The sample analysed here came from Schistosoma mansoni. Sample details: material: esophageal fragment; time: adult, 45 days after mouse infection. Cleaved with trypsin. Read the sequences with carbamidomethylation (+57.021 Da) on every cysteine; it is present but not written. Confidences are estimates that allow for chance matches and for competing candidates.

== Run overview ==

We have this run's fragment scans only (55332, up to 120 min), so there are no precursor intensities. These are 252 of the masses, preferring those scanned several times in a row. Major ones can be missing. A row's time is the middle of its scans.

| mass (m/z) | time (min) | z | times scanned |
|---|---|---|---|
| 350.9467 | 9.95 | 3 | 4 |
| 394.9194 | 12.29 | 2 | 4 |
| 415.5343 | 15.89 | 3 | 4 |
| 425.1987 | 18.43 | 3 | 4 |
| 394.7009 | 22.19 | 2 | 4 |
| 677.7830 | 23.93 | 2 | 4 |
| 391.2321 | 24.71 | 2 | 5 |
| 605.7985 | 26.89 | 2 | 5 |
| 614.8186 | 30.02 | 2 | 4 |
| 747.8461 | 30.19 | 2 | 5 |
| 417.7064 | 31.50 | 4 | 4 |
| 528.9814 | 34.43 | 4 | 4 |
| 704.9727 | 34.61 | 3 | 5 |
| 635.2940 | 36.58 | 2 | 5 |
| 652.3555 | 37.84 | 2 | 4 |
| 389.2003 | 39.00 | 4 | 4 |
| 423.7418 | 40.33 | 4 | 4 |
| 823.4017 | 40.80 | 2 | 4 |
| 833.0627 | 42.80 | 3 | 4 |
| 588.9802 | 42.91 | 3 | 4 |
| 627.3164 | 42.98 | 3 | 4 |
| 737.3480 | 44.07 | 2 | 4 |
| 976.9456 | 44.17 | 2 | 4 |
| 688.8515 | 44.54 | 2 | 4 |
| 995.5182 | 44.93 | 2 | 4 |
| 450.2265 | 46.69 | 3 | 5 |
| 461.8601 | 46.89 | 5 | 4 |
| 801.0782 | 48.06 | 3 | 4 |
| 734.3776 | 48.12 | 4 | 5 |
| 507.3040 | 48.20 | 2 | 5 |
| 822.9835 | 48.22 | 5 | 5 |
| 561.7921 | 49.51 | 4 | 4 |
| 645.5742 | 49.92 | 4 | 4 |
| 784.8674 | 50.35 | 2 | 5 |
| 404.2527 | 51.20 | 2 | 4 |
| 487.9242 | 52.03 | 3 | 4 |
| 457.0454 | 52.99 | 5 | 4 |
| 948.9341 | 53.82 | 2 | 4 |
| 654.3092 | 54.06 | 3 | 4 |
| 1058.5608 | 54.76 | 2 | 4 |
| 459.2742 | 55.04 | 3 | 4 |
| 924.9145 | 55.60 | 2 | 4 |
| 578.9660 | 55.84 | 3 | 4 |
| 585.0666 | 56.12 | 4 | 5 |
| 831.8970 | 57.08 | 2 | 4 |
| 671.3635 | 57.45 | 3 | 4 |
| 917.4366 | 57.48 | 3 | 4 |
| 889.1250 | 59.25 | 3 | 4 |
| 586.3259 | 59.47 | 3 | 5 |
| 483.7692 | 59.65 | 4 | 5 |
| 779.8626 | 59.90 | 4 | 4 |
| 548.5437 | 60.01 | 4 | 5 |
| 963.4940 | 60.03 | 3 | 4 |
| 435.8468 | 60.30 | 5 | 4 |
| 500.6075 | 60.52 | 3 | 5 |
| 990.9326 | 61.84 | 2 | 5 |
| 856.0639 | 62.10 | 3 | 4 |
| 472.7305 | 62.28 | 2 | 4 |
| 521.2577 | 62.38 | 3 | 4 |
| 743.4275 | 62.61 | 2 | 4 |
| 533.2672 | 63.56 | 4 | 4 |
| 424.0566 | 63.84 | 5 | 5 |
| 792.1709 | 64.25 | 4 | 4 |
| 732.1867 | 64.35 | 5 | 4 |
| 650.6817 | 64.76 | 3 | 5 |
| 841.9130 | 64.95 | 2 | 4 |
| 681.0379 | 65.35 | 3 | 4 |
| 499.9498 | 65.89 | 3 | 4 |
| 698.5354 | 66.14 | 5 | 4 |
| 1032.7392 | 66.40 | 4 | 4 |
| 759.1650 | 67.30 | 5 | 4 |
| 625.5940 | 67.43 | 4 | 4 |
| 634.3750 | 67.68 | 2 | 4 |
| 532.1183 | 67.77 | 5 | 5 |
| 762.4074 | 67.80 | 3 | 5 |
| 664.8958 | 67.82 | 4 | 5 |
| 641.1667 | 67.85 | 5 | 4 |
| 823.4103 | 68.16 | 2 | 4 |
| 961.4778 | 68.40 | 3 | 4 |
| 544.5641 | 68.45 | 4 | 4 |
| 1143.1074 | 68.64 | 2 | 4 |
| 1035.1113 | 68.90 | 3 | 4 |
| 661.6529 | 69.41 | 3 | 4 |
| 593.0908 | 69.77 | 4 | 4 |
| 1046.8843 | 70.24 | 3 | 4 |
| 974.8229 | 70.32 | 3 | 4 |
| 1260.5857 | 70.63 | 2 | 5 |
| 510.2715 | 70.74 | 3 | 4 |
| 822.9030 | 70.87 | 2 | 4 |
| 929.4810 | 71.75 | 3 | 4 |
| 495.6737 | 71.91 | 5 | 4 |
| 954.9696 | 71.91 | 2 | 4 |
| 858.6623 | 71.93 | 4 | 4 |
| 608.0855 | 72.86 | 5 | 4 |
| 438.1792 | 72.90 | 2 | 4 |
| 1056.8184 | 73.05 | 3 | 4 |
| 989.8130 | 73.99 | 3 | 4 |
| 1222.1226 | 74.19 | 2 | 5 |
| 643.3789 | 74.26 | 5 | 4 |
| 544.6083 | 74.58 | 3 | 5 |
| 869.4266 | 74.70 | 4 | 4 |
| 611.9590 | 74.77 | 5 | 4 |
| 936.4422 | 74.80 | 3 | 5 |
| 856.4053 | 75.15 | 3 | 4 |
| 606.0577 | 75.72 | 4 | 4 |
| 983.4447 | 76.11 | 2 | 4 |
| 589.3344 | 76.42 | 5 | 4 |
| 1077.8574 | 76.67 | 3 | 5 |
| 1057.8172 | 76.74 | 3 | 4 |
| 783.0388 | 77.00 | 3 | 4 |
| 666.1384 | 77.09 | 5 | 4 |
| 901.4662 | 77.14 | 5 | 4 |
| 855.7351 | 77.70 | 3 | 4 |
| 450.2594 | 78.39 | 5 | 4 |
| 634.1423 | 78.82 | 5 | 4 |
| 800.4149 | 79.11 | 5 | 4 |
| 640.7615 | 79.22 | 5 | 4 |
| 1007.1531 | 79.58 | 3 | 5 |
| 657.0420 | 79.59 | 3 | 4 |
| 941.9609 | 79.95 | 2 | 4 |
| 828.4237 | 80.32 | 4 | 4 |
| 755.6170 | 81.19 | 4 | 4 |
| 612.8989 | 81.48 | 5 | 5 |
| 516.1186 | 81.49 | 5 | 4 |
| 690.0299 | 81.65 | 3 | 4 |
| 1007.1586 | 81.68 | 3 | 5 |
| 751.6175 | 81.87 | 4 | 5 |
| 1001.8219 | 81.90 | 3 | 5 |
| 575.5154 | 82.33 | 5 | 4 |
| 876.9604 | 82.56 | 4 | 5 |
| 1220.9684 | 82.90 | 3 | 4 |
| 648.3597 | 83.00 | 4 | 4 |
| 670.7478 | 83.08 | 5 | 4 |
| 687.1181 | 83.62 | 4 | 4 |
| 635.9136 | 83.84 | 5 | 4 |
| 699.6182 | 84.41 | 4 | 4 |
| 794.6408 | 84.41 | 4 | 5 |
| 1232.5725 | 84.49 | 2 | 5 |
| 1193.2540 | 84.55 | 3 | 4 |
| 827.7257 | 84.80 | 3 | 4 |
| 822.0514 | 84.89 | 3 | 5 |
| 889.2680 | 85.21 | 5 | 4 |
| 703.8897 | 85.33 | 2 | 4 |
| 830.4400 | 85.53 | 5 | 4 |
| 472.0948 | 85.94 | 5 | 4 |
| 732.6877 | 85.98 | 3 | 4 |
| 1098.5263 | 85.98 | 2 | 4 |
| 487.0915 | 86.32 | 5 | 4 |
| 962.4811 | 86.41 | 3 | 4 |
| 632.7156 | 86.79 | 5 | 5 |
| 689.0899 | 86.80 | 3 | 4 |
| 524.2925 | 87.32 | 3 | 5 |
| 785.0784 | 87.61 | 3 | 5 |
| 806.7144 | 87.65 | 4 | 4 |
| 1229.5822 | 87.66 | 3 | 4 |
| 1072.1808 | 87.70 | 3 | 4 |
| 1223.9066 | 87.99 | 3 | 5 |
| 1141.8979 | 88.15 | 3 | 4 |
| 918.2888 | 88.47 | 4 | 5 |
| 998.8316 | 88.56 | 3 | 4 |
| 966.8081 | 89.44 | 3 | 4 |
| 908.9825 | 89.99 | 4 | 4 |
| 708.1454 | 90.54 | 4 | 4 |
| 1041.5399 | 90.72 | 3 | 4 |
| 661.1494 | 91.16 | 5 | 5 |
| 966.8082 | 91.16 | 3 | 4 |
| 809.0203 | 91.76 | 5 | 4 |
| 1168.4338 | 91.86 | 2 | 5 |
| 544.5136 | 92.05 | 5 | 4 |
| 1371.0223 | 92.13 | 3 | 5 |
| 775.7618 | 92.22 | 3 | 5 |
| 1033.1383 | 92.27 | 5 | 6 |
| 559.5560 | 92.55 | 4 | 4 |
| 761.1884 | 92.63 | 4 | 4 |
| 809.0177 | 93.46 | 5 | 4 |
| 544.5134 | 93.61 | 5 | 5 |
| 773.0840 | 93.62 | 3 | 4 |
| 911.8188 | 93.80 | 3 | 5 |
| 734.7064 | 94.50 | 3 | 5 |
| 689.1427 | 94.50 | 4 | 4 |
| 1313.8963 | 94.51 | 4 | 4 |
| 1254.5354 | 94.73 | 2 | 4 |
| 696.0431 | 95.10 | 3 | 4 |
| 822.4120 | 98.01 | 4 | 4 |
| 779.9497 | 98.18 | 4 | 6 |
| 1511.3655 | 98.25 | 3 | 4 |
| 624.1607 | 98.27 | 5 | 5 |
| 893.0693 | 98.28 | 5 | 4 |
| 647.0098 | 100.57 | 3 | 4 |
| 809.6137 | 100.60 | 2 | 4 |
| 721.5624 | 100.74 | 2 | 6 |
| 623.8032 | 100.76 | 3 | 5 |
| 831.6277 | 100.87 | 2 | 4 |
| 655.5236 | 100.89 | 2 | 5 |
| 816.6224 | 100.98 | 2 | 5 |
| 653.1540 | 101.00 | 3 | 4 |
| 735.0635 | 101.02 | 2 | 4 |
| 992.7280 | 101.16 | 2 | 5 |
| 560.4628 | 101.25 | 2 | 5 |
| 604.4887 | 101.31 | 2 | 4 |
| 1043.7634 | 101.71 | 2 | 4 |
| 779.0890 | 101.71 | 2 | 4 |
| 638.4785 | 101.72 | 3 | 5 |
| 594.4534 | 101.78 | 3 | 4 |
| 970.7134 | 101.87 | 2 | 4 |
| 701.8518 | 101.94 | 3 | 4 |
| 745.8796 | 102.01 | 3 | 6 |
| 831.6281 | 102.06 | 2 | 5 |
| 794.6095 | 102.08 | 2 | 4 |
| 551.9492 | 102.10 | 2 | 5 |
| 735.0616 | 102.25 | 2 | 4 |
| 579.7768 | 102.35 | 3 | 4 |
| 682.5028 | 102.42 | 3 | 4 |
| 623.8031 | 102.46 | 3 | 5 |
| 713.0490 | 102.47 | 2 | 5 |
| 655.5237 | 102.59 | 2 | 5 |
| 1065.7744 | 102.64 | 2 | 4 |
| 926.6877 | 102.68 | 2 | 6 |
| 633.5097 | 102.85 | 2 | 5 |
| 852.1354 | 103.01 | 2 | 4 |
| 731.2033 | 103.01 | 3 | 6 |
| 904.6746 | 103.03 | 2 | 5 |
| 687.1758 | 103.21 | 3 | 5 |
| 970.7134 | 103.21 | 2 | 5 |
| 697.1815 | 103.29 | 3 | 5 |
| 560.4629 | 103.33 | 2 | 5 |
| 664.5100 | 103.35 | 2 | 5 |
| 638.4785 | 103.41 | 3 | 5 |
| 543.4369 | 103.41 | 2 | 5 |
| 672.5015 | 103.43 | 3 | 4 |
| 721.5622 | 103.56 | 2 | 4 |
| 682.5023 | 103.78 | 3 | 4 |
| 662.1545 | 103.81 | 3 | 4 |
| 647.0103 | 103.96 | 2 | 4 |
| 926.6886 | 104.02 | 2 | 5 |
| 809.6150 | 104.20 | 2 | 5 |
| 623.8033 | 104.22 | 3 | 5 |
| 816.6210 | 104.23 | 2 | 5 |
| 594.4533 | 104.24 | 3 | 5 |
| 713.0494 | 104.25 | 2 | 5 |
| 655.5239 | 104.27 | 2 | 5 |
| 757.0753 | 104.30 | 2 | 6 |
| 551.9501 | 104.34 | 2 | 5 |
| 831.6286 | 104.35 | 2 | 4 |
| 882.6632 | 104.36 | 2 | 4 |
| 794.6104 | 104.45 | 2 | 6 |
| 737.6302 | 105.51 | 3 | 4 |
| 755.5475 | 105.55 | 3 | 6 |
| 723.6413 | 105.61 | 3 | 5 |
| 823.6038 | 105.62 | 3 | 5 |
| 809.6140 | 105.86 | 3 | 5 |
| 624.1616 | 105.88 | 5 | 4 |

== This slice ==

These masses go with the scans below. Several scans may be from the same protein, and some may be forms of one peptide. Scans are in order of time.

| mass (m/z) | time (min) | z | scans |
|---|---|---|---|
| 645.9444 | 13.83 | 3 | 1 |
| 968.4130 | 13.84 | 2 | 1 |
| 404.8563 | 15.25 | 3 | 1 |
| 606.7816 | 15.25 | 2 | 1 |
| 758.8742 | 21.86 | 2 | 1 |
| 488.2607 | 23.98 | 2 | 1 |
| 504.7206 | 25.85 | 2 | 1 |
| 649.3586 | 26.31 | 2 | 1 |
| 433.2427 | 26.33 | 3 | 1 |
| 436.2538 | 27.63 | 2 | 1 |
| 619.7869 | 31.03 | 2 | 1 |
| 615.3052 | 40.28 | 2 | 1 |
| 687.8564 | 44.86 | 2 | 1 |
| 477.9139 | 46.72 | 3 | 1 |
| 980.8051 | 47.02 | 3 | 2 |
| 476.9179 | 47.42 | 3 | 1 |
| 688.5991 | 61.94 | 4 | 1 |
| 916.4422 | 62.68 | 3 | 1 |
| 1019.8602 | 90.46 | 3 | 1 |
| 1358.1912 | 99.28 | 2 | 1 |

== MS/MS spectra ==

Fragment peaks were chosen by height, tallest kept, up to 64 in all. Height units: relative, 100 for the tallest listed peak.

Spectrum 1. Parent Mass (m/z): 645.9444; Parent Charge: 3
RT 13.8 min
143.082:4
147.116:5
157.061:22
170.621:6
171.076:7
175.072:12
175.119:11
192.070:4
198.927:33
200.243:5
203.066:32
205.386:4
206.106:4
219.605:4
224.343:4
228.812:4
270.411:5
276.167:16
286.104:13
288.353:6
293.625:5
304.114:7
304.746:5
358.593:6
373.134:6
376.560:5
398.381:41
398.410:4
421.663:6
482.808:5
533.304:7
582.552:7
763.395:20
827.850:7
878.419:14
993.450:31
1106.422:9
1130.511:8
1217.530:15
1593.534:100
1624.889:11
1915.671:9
Annotated peaks: y1 +R at 175.119, y2 +T at 276.167, y4 +KE at 533.304, y6 +TE at 763.395, y7 +D at 878.419, y8 +D at 993.450, y9 +H at 1130.511, y10 +S at 1217.530, b2 +SD at 203.066, b3 +T at 304.114, b3-H2O at 286.104, b4-H2O at 373.134, a2 at 175.072
Rank 1: SDTSGAEASHDDTEKETR (almost certain, 99%)
From: Adducin related protein (G4V7X9)

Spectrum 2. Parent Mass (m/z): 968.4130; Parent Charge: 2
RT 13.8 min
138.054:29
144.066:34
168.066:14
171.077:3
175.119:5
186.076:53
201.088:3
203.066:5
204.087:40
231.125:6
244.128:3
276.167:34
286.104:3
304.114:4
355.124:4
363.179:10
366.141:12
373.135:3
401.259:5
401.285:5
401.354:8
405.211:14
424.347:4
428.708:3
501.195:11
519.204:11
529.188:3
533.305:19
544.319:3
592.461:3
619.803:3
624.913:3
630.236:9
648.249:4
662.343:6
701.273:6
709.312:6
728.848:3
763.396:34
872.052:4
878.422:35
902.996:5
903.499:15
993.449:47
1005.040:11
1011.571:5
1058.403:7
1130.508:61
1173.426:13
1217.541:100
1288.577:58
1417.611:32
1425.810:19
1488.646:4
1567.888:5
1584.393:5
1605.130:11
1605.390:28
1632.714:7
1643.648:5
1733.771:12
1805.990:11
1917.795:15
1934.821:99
The same neutral mass as scan 1, in a different charge state and at about the same time. Shared peaks include scan 1's y1, y2, y4, y6, y7, y8, y9 and y10.
Annotated peaks: y1 +R at 175.119, y2 +T at 276.167, y3 +E at 405.211, y4 +K at 533.305, y5 +E at 662.343, y6 +T at 763.396, y7 +D at 878.422, y8 +D at 993.449, y9 +H at 1130.508, y10 +S at 1217.541, y11 +A at 1288.577, y12 +E at 1417.611, y12++ at 709.312, y13 +A at 1488.646, y15 +SG at 1632.714, y16 +T at 1733.771, b2 +SD at 203.066, b3 +T at 304.114, b6 +SGA at 519.204, b7 +E at 648.249, b11 at 1058.403, b12 +D at 1173.426, b3-H2O at 286.104, b4-H2O at 373.135, b6-H2O at 501.195, b7-H2O at 630.236, b8-H2O at 701.273, internal AE at 201.088
Rank 1: SDTSGAEASHDDTEKETR (almost certain, 99%)
From: Adducin related protein (G4V7X9)

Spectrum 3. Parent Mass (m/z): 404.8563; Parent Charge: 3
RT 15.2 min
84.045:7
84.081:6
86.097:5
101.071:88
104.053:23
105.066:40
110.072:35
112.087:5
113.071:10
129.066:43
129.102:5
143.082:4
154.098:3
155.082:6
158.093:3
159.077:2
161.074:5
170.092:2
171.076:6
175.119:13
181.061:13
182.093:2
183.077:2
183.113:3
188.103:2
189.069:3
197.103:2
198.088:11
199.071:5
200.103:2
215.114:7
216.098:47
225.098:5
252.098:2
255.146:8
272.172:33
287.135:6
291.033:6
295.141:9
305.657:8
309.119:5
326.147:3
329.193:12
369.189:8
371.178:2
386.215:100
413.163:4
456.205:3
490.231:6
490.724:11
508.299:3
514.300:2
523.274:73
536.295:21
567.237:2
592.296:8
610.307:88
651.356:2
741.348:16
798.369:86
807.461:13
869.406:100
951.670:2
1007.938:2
Annotated peaks: y1 +R at 175.119, y2 +P at 272.172, y3 +G at 329.193, y4 +G at 386.215, y5 +H at 523.274, y6 +S at 610.307, y6++ at 305.657, y7 +M at 741.348, y7++ at 371.178, y8 +G at 798.369, y9 +A at 869.406, b2 +GA at 129.066, b3 +S at 216.098, y1-NH3 at 158.093, y2-NH3 at 255.146, y4-NH3 at 369.189, y6-H2O at 592.296, y10-H2O++ at 490.231, y10-NH3++ at 490.724, b3-H2O at 198.088, b4-H2O at 326.147, a2 at 101.071, a3 at 188.103, internal GP at 155.082, internal AS at 159.077, internal GM-CO at 161.074, internal GM at 189.069, internal SH-CO at 197.103, internal QA at 200.103, internal SH at 225.098, internal ASQ at 287.135, internal GMSH at 413.163, imm. Q-NH3 at 84.045, imm. M at 104.053, imm. H at 110.072, imm. R-NH3 at 112.087
Rank 1: GASQAGMSHGGPR (almost certain, 99%)
From: Calponin (G4LUS0)

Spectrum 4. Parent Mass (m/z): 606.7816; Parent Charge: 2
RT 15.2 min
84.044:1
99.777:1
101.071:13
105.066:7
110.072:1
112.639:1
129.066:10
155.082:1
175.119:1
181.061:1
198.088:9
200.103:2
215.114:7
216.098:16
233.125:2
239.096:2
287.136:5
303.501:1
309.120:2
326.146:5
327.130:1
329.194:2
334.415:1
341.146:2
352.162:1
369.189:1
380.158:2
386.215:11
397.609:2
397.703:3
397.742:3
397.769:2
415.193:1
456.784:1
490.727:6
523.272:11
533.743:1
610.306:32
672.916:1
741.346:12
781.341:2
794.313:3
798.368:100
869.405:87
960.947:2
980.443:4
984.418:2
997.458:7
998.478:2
The same neutral mass as scan 3, in a different charge state and at about the same time. Recurring here: scan 3's y1, y3, y4, y5, y6, y7, y8 and y9.
Annotated peaks: y1 +R at 175.119, y3 +GP at 329.194, y4 +G at 386.215, y5 +H at 523.272, y6 +S at 610.306, y7 +M at 741.346, y8 +G at 798.368, y9 +A at 869.405, y10 +Q at 997.458, b2 +GA at 129.066, b3 +S at 216.098, b5 +QA at 415.193, y4-NH3 at 369.189, y8-NH3 at 781.341, y10-NH3 at 980.443, y10-NH3++ at 490.727, y11-H2O++ at 533.743, b3-H2O at 198.088, b4-H2O at 326.146, b4-NH3 at 327.130, a2 at 101.071, internal GP at 155.082, internal QA at 200.103, internal ASQ at 287.136, imm. Q-NH3 at 84.044, imm. H at 110.072
Rank 1: GASQAGMSHGGPR (almost certain, 99%)
From: Calponin (G4LUS0)

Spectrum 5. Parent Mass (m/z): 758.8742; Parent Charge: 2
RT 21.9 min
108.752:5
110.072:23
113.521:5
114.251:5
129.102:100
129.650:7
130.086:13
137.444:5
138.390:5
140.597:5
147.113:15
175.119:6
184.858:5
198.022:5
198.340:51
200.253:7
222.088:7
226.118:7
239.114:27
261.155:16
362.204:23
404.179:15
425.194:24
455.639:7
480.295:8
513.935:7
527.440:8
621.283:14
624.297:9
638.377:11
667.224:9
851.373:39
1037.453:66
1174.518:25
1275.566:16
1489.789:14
Annotated peaks: y1 +K at 147.113, y2 +N at 261.155, y3 +T at 362.204, y6 +GSD at 621.283, y8 +TE at 851.373, y9 +W at 1037.453, y10 +H at 1174.518, y11 +T at 1275.566, b4 at 480.295, y1-H2O at 129.102, y1-NH3 at 130.086, internal TH at 239.114, internal THW at 425.194, imm. H at 110.072
Rank 1: KITHWTEGSDTNK (almost certain, 99%)
From: Adducin related protein (G4V7X9)

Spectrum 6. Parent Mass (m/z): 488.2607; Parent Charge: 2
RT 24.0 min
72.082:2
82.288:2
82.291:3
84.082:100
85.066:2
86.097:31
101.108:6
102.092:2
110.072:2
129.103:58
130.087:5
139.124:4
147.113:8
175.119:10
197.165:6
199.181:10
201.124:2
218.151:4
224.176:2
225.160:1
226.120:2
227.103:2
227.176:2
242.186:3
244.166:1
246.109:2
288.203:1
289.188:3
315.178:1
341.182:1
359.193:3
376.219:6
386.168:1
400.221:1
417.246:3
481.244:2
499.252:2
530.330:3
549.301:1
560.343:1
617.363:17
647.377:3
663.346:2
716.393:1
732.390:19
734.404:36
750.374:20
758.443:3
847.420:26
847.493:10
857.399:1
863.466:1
Annotated peaks: y1 +R at 175.119, y3 +LE at 417.246, y4 +I at 530.330, y5 +S at 617.363, y6 +D at 732.390, y7 +D at 847.420, y3-NH3 at 400.221, b2-H2O at 226.120, b2-NH3 at 227.103, a1 at 101.108, imm. K-NH3 at 84.082, imm. L/I at 86.097
Rank 1: KDDSILER (almost certain, 99%)
From: Adducin related protein (G4V7X9)
Likely co-fragmented peptide: KLSSALSAAK/2 at m/z 488.30, with y1 at 147.113, y2 at 218.151, b2 at 242.186, y3 at 289.188, y4 at 376.219, y6 at 560.343, y7 at 647.377, y8 at 734.404, b8 at 758.443, y9 at 847.493

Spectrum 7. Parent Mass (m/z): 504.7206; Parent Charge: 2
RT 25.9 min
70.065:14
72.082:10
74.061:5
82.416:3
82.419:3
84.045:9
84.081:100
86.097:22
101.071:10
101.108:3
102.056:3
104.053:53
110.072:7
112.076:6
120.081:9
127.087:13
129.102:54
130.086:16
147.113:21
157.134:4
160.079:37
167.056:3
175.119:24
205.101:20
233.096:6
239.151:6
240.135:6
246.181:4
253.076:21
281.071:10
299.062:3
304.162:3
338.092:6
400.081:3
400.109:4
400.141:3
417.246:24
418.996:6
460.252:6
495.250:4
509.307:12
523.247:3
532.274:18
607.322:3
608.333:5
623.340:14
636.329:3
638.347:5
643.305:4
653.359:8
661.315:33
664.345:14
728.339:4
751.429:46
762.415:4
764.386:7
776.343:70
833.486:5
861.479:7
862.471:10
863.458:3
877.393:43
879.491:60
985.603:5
Annotated peaks: y1 +R at 175.119, y2 +E at 304.162, y3 +L at 417.246, y4 +D at 532.274, y5 +E at 661.315, y6 +D at 776.343, y7 +T at 877.393, b2 +MT at 233.096, y5-H2O at 643.305, a2 at 205.101, imm. T at 74.061, imm. E-H2O at 84.045, imm. L/I at 86.097, imm. E at 102.056, imm. M at 104.053
Rank 1: MTDEDLER (almost certain, 99%)
From: Adducin related protein (G4V7X9)

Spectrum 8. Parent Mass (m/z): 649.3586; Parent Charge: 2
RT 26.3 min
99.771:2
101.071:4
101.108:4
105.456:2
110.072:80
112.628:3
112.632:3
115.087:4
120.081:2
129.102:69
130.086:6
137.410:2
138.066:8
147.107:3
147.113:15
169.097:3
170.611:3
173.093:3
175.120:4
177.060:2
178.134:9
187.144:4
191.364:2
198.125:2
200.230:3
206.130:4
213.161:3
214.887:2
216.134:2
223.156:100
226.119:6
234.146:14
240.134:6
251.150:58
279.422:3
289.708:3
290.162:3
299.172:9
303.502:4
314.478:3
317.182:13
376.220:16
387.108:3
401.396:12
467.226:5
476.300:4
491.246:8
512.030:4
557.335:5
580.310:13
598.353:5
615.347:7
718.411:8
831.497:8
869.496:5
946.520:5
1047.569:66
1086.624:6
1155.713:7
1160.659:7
Annotated peaks: y1 +K at 147.113, y2 +S at 234.146, y4 +AA at 376.220, y5 +D at 491.246, y7 +KV at 718.411, y8 +I at 831.497, y9 +D at 946.520, y10 +T at 1047.569, y11 +I at 1160.659, b2 +HI at 251.150, b4 +TD at 467.226, b5 +I at 580.310, y1-H2O at 129.102, y1-NH3 at 130.086, y2-H2O at 216.134, a2 at 223.156, imm. K at 101.108, imm. H at 110.072
Rank 1: HITDIKVDAASK (almost certain, 99%)
From: Calponin (G4LUS0)

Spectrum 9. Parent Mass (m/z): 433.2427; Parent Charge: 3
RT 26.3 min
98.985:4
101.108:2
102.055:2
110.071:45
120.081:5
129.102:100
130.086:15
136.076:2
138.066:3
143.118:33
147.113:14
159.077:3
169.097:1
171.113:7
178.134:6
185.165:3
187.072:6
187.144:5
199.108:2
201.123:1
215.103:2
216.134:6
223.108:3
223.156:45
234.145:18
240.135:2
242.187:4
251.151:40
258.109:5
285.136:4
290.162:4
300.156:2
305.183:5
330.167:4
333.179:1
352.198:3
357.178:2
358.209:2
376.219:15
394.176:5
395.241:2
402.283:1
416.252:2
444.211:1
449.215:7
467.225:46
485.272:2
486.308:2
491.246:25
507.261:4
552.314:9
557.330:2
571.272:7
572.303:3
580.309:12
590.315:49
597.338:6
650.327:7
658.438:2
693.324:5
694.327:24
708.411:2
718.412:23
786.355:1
Same neutral mass as scan 8, at another charge and at about the same time. The peaks in common include that scan's b2, b4, b5, y1, y2, y4, y5 and y7.
Annotated peaks: y1 +K at 147.113, y2 +S at 234.145, y3 +A at 305.183, y4 +A at 376.219, y5 +D at 491.246, y6 +V at 590.315, y7 +K at 718.412, y8++ +I at 416.252, b2 +HI at 251.151, b3 +T at 352.198, b4 +D at 467.225, b5 +I at 580.309, b6 +K at 708.411, y1-H2O at 129.102, y1-NH3 at 130.086, y2-H2O at 216.134, y4-H2O at 358.209, y6-H2O at 572.303, b4-H2O at 449.215, a2 at 223.156, a5 at 552.314, internal AS at 159.077, internal DA at 187.072, internal VD at 215.103, internal IK at 242.187, internal DAA at 258.109, internal ITD at 330.167, internal VDAA at 357.178, imm. K at 101.108, imm. H at 110.071
Rank 1: HITDIKVDAASK (almost certain, 99%)
From: Calponin (G4LUS0)

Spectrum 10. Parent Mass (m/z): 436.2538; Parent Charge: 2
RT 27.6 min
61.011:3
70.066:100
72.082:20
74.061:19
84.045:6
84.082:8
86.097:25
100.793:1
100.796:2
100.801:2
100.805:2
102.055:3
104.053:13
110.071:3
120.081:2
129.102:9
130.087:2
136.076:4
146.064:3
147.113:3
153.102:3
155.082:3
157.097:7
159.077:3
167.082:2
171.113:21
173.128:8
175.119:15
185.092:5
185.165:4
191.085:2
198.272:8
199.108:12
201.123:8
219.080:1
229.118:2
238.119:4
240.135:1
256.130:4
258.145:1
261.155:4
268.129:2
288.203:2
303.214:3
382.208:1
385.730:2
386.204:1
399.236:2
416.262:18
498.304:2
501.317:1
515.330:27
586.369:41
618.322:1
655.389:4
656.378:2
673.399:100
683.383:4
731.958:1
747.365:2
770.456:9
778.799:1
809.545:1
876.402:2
Annotated peaks: y1 +R at 175.119, y2 +L at 288.203, y3 +Q at 416.262, y4 +V at 515.330, y5 +A at 586.369, y6 +S at 673.399, y7 +P at 770.456, y7++ at 385.730, b2 +TP at 199.108, y3-NH3 at 399.236, y4-NH3 at 498.304, y6-H2O at 655.389, y6-NH3 at 656.378, b3-H2O at 268.129, a1 at 74.061, a2 at 171.113, a3 at 258.145, internal PS-CO at 157.097, internal SA at 159.077, internal PS-H2O at 167.082, internal PS at 185.092, internal PSA-H2O at 238.119, internal PSA at 256.130, internal SAVQ at 386.204, imm. P at 70.066, imm. V at 72.082, imm. Q-NH3 at 84.045, imm. L/I at 86.097
Rank 1: TPSAVQLR (almost certain, 99%)
From: Adducin related protein (G4V7X9)

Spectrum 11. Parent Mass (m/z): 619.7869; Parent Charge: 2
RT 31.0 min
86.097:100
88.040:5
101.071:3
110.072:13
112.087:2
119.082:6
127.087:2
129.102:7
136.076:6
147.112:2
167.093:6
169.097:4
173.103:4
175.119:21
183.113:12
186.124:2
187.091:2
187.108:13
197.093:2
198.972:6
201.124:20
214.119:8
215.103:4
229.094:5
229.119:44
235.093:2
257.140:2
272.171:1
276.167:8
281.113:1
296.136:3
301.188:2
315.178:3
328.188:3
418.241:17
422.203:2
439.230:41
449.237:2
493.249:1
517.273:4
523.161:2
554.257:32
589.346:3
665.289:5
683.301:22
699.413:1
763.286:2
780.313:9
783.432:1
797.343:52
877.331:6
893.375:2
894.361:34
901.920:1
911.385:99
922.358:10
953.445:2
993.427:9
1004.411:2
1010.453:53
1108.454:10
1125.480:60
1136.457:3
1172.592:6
Annotated peaks: y1 +R at 175.119, y2 +T at 276.167, y3 +Y at 439.230, y4 +D at 554.257, y5 +E at 683.301, y6 +N at 797.343, y7 +N at 911.385, y8 +V at 1010.453, y9 +D at 1125.480, b2 +ID at 229.119, b3 +V at 328.188, y3-NH3 at 422.203, y5-H2O at 665.289, y6-NH3 at 780.313, y7-H2O at 893.375, y7-NH3 at 894.361, y8-NH3 at 993.427, y9-NH3 at 1108.454, a2 at 201.124, internal VN-CO at 186.124, internal DV-CO at 187.108, internal VN at 214.119, internal DV at 215.103, internal NN at 229.094, imm. L/I at 86.097, imm. D at 88.040, imm. R-NH3 at 112.087, imm. Y at 136.076
Rank 1: IDVNNEDYTR (almost certain, 99%)
From: Adducin related protein (G4V7X9)

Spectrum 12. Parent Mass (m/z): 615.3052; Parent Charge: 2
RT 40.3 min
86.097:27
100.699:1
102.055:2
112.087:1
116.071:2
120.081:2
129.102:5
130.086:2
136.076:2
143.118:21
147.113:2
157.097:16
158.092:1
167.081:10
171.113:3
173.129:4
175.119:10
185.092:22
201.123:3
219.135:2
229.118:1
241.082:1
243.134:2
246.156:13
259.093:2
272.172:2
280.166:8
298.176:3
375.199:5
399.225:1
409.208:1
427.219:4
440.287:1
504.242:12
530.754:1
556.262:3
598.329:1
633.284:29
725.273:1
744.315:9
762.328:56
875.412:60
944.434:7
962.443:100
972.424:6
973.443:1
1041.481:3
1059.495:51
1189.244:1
Annotated peaks: y1 +R at 175.119, y2 +A at 246.156, y3 +E at 375.199, y4 +E at 504.242, y5 +E at 633.284, y6 +E at 762.328, y7 +L at 875.412, y8 +S at 962.443, y9 +P at 1059.495, b2 +GL at 171.113, y1-NH3 at 158.092, y6-H2O at 744.315, y8-H2O at 944.434, y9-H2O at 1041.481, a2 at 143.118, internal PS-CO at 157.097, internal PS-H2O at 167.081, internal SL-CO at 173.129, internal PS at 185.092, internal SL at 201.123, internal EE-H2O at 241.082, internal LE at 243.134, internal EE at 259.093, internal LPS-H2O at 280.166, internal LPS at 298.176, internal PSLE at 427.219, internal PSLEE at 556.262, imm. L/I at 86.097, imm. E at 102.055, imm. R-NH3 at 112.087
Rank 1: GLPSLEEEEAR (almost certain, 99%)
From: Adducin related protein (G4V7X9)

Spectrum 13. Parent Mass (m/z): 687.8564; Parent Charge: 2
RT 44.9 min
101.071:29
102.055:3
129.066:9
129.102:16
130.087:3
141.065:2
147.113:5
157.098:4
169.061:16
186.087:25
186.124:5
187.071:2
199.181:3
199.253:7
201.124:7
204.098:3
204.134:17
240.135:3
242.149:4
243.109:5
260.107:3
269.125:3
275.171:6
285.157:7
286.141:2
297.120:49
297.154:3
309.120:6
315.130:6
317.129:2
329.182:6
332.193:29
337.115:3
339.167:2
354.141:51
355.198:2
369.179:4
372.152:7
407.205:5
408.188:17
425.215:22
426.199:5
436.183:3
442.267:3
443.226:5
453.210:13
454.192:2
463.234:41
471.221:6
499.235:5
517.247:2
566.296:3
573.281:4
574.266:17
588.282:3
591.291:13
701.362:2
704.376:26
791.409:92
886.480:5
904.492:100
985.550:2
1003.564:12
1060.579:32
Annotated peaks: y1 +K at 147.113, y2 +G at 204.134, y3 +A at 275.171, y4 +G at 332.193, y5 +M at 463.234, y6 +Q at 591.291, y7 +L at 704.376, y8 +S at 791.409, y9 +I at 904.492, y10 +V at 1003.564, y11 +G at 1060.579, b2 +EG at 187.071, b3 +Q at 315.130, b4 +G at 372.152, b5 +V at 471.221, y1-H2O at 129.102, y1-NH3 at 130.087, y2-H2O at 186.124, y6-NH3 at 574.266, y9-H2O at 886.480, y10-H2O at 985.550, b2-H2O at 169.061, b3-H2O at 297.120, b4-H2O at 354.141, b5-H2O at 453.210, b5-NH3 at 454.192, b6-H2O at 566.296, a1 at 102.055, a5 at 443.226, internal GA at 129.066, internal GV at 157.098, internal GQ at 186.087, internal IS at 201.124, internal LQ at 242.149, internal GQG at 243.109, internal QM at 260.107, internal QGV at 285.157, internal QMG at 317.129, internal SLQ at 329.182, internal ISLQ at 442.267, imm. Q at 101.071
Rank 1: EGQGVISLQMGAGK (almost certain, 99%)
From: Calponin (G4LUS0)

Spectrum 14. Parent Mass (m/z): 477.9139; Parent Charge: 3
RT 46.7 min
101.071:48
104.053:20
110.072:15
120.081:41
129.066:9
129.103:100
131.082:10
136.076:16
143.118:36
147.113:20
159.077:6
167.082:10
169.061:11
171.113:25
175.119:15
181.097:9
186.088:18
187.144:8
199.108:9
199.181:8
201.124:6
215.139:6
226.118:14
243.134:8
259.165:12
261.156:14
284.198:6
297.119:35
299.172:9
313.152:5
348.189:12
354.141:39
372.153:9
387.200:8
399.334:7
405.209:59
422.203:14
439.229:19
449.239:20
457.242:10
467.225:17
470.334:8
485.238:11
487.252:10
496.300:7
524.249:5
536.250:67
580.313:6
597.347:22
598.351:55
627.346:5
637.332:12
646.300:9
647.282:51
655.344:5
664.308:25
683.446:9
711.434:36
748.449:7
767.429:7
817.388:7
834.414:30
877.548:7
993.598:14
Annotated peaks: y1 +K at 147.113, y2 +N at 261.156, y2++ at 131.082, y3 +S at 348.189, y4 +G at 405.209, y5 +M at 536.250, y6 +Q at 664.308, y8 +GL at 834.414, b4 at 372.153, b5 +I at 485.238, b7 +IG at 655.344, y1-H2O at 129.103, y4-H2O at 387.200, y6-H2O at 646.300, y6-NH3 at 647.282, y8-NH3 at 817.388, b2-H2O at 169.061, b3-H2O at 297.119, b4-H2O at 354.141, b5-H2O at 467.225, b6-H2O at 580.313, b7-H2O at 637.332, a2 at 159.077, a5 at 457.242, a7 at 627.346, internal GI-CO at 143.118, internal GI at 171.113, internal GQ at 186.088, internal GII at 284.198, internal QGI at 299.172, imm. Q at 101.071, imm. M at 104.053
Rank 1: EGQGIIGLQMGSNK (almost certain, 99%)
From: Calponin (G4LUS0)

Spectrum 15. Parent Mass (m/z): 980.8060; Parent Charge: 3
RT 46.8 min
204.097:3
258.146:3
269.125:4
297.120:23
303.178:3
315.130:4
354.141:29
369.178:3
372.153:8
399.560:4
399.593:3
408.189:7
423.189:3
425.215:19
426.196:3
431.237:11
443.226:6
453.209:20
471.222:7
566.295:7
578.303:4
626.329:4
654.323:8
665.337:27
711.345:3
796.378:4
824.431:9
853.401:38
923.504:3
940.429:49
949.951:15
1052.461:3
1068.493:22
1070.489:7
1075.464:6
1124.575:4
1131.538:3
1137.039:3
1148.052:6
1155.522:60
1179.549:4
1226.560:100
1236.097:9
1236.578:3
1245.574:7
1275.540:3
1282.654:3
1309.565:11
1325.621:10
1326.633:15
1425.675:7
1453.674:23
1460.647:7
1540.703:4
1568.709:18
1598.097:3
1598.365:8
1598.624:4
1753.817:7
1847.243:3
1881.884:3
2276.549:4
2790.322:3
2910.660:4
Relative to scan 13, this peptide measures about 1565.70 Da heavier. Shared peaks include that scan's b3, b4 and b5.
Annotated peaks: y2 +QR at 303.178, y4 +GA at 431.237, y5 +F at 578.303, y6 +S at 665.337, y7 +M at 796.378, y8 +G at 853.401, y9 +S at 940.429, y10 +Q at 1068.493, y11 +S at 1155.522, y12 +A at 1226.560, y13 +V at 1325.621, y14 +Q at 1453.674, y15 +D at 1568.709, y17 +GK at 1753.817, y19 +GA at 1881.884, b3 +EGQ at 315.130, b4 +G at 372.153, b5 +V at 471.222, y21-NH3++ at 1070.489, b3-H2O at 297.120, b4-H2O at 354.141, b5-H2O at 453.209, b6-H2O at 566.295, a5 at 443.226, internal VAS at 258.146, y13 13C at 1326.633
Rank 1: EGQGVISLQM(ox)GAGKDQVASQSGMSFGAQR (almost certain, 99%)
From: Calponin (G4LUS0)

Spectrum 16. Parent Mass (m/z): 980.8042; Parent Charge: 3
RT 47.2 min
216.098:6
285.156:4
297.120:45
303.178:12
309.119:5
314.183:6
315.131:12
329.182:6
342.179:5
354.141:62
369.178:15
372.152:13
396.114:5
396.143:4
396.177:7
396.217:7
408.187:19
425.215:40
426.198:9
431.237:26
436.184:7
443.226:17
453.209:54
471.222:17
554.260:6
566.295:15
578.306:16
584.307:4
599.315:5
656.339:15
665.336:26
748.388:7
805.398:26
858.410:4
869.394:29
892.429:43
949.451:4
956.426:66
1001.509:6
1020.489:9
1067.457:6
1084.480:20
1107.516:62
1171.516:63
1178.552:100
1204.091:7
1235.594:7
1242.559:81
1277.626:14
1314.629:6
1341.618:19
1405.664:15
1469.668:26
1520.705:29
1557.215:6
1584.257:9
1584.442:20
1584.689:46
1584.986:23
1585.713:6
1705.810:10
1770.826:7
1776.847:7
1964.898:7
The same precursor as scan 15 and at about the same time. A modification may sit on another residue here, which would move the fragments between the two sites. The peaks in common include that scan's b3, b4, b5, y2, y4, y5 and y6.
Annotated peaks: y2 +QR at 303.178, y4 +GA at 431.237, y5 +F at 578.306, y6 +S at 665.336, y8 +GM(ox) at 869.394, y9 +S at 956.426, y10 +Q at 1084.480, y11 +S at 1171.516, y12 +A at 1242.559, y13 +V at 1341.618, y14 +Q at 1469.668, y15 +D at 1584.689, y19++ at 949.451, y24++ at 1235.594, b3 +EGQ at 315.131, b4 +G at 372.152, b5 +V at 471.222, b6 +I at 584.307, y8-CH4SO at 805.398, y8-H2O++ at 426.198, y9-CH4SO at 892.429, y10-CH4SO at 1020.489, y10-NH3 at 1067.457, y11-CH4SO at 1107.516, y12-CH4SO at 1178.552, y13-CH4SO at 1277.626, y15-CH4SO at 1520.705, b3-H2O at 297.120, b4-H2O at 354.141, b5-H2O at 453.209, b6-H2O at 566.295, a5 at 443.226, internal SQ at 216.098, internal QGV at 285.156, internal GAGK at 314.183, internal SLQ at 329.182, internal GQGV at 342.179
Rank 1: EGQGVISLQMGAGKDQVASQSGM(ox)SFGAQR (almost certain, 99%)
From: Calponin (G4LUS0)

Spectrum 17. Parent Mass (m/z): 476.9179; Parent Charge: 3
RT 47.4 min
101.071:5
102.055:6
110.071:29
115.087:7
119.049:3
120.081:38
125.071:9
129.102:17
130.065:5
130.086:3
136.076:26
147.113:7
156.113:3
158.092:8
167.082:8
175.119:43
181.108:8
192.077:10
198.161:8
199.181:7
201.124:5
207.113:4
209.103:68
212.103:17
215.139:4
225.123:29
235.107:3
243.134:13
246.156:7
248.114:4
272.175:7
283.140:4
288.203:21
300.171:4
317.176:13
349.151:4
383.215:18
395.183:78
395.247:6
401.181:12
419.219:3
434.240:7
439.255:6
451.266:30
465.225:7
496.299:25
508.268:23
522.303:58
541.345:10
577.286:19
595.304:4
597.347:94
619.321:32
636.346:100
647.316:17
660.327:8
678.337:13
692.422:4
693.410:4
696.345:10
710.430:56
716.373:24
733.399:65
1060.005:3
Annotated peaks: y1 +R at 175.119, y2 +L at 288.203, y3 +Y at 451.266, y4 +A at 522.303, y5 +N at 636.346, y6 +P at 733.399, b2 +AH at 209.103, b3 +W at 395.183, b4 +L at 508.268, b5 +S at 595.304, b6 +T at 696.345, y1-NH3 at 158.092, y3-NH3 at 434.240, y5-NH3 at 619.321, y6-NH3 at 716.373, b5-H2O at 577.286, b6-H2O at 678.337, a2 at 181.108, internal LS at 201.124, internal AY-CO at 207.113, internal PN at 212.103, internal AY at 235.107, internal WL-CO at 272.175, internal PNA at 283.140, internal WL at 300.171, internal NAY at 349.151, imm. H at 110.071, imm. Y at 136.076
Rank 1: AHWLSTPNAYLR (almost certain, 99%)
From: Adducin related protein (G4V7X9)

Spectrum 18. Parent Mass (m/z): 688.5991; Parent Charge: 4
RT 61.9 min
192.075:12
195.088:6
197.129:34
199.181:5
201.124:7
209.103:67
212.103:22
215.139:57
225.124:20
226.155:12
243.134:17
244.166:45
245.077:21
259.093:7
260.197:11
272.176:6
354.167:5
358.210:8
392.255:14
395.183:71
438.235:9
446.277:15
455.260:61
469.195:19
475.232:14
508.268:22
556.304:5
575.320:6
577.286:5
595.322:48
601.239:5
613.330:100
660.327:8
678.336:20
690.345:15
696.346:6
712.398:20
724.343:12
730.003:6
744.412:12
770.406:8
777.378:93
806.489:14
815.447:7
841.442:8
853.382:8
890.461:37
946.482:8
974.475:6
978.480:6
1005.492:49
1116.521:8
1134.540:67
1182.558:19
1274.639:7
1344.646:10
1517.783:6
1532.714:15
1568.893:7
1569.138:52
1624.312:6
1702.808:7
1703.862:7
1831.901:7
Against scan 17, the neutral mass is about 1322.64 Da heavier. The peaks in common include that scan's b2, b3, b4 and b6.
Annotated peaks: y2 +PK at 244.166, y3 +N at 358.210, y4 +P at 455.260, y5 +T at 556.304, y6 +G at 613.330, y7 +V at 712.398, y8 +E at 841.442, b2 +AH at 209.103, b3 +W at 395.183, b4 +L at 508.268, b6 +ST at 696.346, b9 +PNA at 978.480, y2-H2O at 226.155, y4-NH3 at 438.235, y6-H2O at 595.322, b5-H2O at 577.286, b6-H2O at 678.336
Rank 1: AHWLSTPNAYLREEIEEVGTPNPK (almost certain, 99%)
From: Adducin related protein (G4V7X9)

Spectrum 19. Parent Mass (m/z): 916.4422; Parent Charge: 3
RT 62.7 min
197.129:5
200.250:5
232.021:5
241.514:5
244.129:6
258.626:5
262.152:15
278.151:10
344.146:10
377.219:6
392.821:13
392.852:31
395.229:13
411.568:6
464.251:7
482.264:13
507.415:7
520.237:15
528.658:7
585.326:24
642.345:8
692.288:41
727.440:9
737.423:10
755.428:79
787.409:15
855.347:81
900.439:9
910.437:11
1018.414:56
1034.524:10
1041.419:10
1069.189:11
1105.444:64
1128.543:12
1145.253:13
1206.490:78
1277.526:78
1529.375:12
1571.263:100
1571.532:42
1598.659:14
Annotated peaks: y2 +SR at 262.152, y4 +EE at 520.237, y6 +GD at 692.288, y7 +Y at 855.347, y8 +Y at 1018.414, y9 +S at 1105.444, y10 +T at 1206.490, y11 +A at 1277.526, y14 +SSF at 1598.659, b6 at 642.345, b7 +I at 755.428, b7-H2O at 737.423, a7 at 727.440, prec-H2O+++ at 910.437, internal KD at 244.129, internal DVE at 344.146, internal PPTV at 395.229, internal PPTVS at 482.264
Rank 1: GLKDVEIPPTVSSFATSYYGDEESR (highly likely, 90%)
From: Adducin related protein (G4V7X9)

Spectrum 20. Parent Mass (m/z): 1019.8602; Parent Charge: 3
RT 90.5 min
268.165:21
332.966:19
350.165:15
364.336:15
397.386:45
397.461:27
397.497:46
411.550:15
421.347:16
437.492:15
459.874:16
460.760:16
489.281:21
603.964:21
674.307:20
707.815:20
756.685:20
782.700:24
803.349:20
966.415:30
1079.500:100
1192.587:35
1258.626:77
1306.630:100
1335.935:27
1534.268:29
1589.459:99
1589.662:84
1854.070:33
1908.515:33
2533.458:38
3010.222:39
Annotated peaks: y11 at 1258.626, b6 at 674.307, b7 +E at 803.349, b8 +Y at 966.415, b9 +L at 1079.500, b10 +I at 1192.587, b11 +N at 1306.630, internal PIG at 268.165
Rank 1: VSRDTDEYLINPIGLLYNELTASSFVK (highly likely, 90%)
From: Adducin related protein (G4V7X9)

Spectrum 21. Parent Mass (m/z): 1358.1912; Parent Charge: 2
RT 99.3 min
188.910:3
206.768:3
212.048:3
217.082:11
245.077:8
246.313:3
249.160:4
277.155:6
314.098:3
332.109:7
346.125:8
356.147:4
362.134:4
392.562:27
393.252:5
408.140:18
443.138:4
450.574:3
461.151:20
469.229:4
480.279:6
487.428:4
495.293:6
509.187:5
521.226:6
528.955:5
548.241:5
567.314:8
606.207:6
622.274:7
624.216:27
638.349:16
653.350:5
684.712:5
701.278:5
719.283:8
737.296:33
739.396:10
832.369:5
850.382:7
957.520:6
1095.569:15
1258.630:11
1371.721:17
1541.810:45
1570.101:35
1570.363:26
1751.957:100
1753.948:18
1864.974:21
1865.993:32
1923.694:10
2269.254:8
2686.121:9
Compared with scan 20, this peptide measures about 342.19 Da lighter. The peaks in common include that scan's y11. Moved by the same mass: that scan's b6 to 332.109 (b3 here), b7 to 461.151 (b4 here), b8 to 624.216 (b5 here), b9 to 737.296 (b6 here), b10 to 850.382 (b7 here).
Annotated peaks: y3 +FVK at 393.252, y4 +S at 480.279, y5 +S at 567.314, y6 +A at 638.349, y7 +T at 739.396, y10 +NEL at 1095.569, y11 +Y at 1258.630, y12 +L at 1371.721, y14 +GL at 1541.810, y16 +PI at 1751.957, y17 +N at 1865.993, b2 +DT at 217.082, b3 +D at 332.109, b4 +E at 461.151, b5 +Y at 624.216, b6 +L at 737.296, b7 +I at 850.382, b3-H2O at 314.098, b4-H2O at 443.138, b5-H2O at 606.207, b6-H2O at 719.283, b7-H2O at 832.369, internal DE at 245.077, internal YL-CO at 249.160, internal YL at 277.155, internal TDE at 346.125, internal DEY at 408.140, internal TDEY at 509.187, internal DEYL at 521.226
Rank 1: DTDEYLINPIGLLYNELTASSFVK (almost certain, 99%)
From: Adducin related protein (G4V7X9)

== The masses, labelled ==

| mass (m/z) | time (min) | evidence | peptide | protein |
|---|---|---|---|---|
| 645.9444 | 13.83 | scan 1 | SDTSGAEASHDDTEKETR | Adducin related protein (G4V7X9) |
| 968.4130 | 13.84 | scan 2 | SDTSGAEASHDDTEKETR | Adducin related protein (G4V7X9) |
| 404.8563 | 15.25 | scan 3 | GASQAGMSHGGPR | Calponin (G4LUS0) |
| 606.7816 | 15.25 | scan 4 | GASQAGMSHGGPR | Calponin (G4LUS0) |
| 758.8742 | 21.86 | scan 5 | KITHWTEGSDTNK | Adducin related protein (G4V7X9) |
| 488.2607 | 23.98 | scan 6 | KDDSILER | Adducin related protein (G4V7X9) |
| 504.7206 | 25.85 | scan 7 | MTDEDLER | Adducin related protein (G4V7X9) |
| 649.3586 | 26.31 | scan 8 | HITDIKVDAASK | Calponin (G4LUS0) |
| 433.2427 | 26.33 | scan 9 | HITDIKVDAASK | Calponin (G4LUS0) |
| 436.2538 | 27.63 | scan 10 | TPSAVQLR | Adducin related protein (G4V7X9) |
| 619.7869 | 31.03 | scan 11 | IDVNNEDYTR | Adducin related protein (G4V7X9) |
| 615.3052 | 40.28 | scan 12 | GLPSLEEEEAR | Adducin related protein (G4V7X9) |
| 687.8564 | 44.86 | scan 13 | EGQGVISLQMGAGK | Calponin (G4LUS0) |
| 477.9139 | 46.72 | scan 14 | EGQGIIGLQMGSNK | Calponin (G4LUS0) |
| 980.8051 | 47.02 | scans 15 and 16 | EGQGVISLQM(ox)GAGKDQVASQSGMSFGAQR | Calponin (G4LUS0) |
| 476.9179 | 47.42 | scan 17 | AHWLSTPNAYLR | Adducin related protein (G4V7X9) |
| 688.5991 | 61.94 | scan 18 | AHWLSTPNAYLREEIEEVGTPNPK | Adducin related protein (G4V7X9) |
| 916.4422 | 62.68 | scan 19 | GLKDVEIPPTVSSFATSYYGDEESR | Adducin related protein (G4V7X9) |
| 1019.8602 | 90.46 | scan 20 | VSRDTDEYLINPIGLLYNELTASSFVK | Adducin related protein (G4V7X9) |
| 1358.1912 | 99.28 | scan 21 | DTDEYLINPIGLLYNELTASSFVK | Adducin related protein (G4V7X9) |

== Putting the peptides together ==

- Scans 1, 2, 5, 6, 7, 10, 11, 12, 17, 18, 19, 20 and 21: 12 peptides of Adducin related protein (G4V7X9). These scans cover residues 18-27, 156-182, 359-366, 451-475, 492-528, 657-664, 675-685 and 730-755 of its 779 residues.
- Scans 3, 4, 8, 9, 13, 14, 15 and 16: 5 peptides of Calponin (G4LUS0). These scans cover residues 198-209, 224-236, 288-301 and 327-355 of its 361 residues.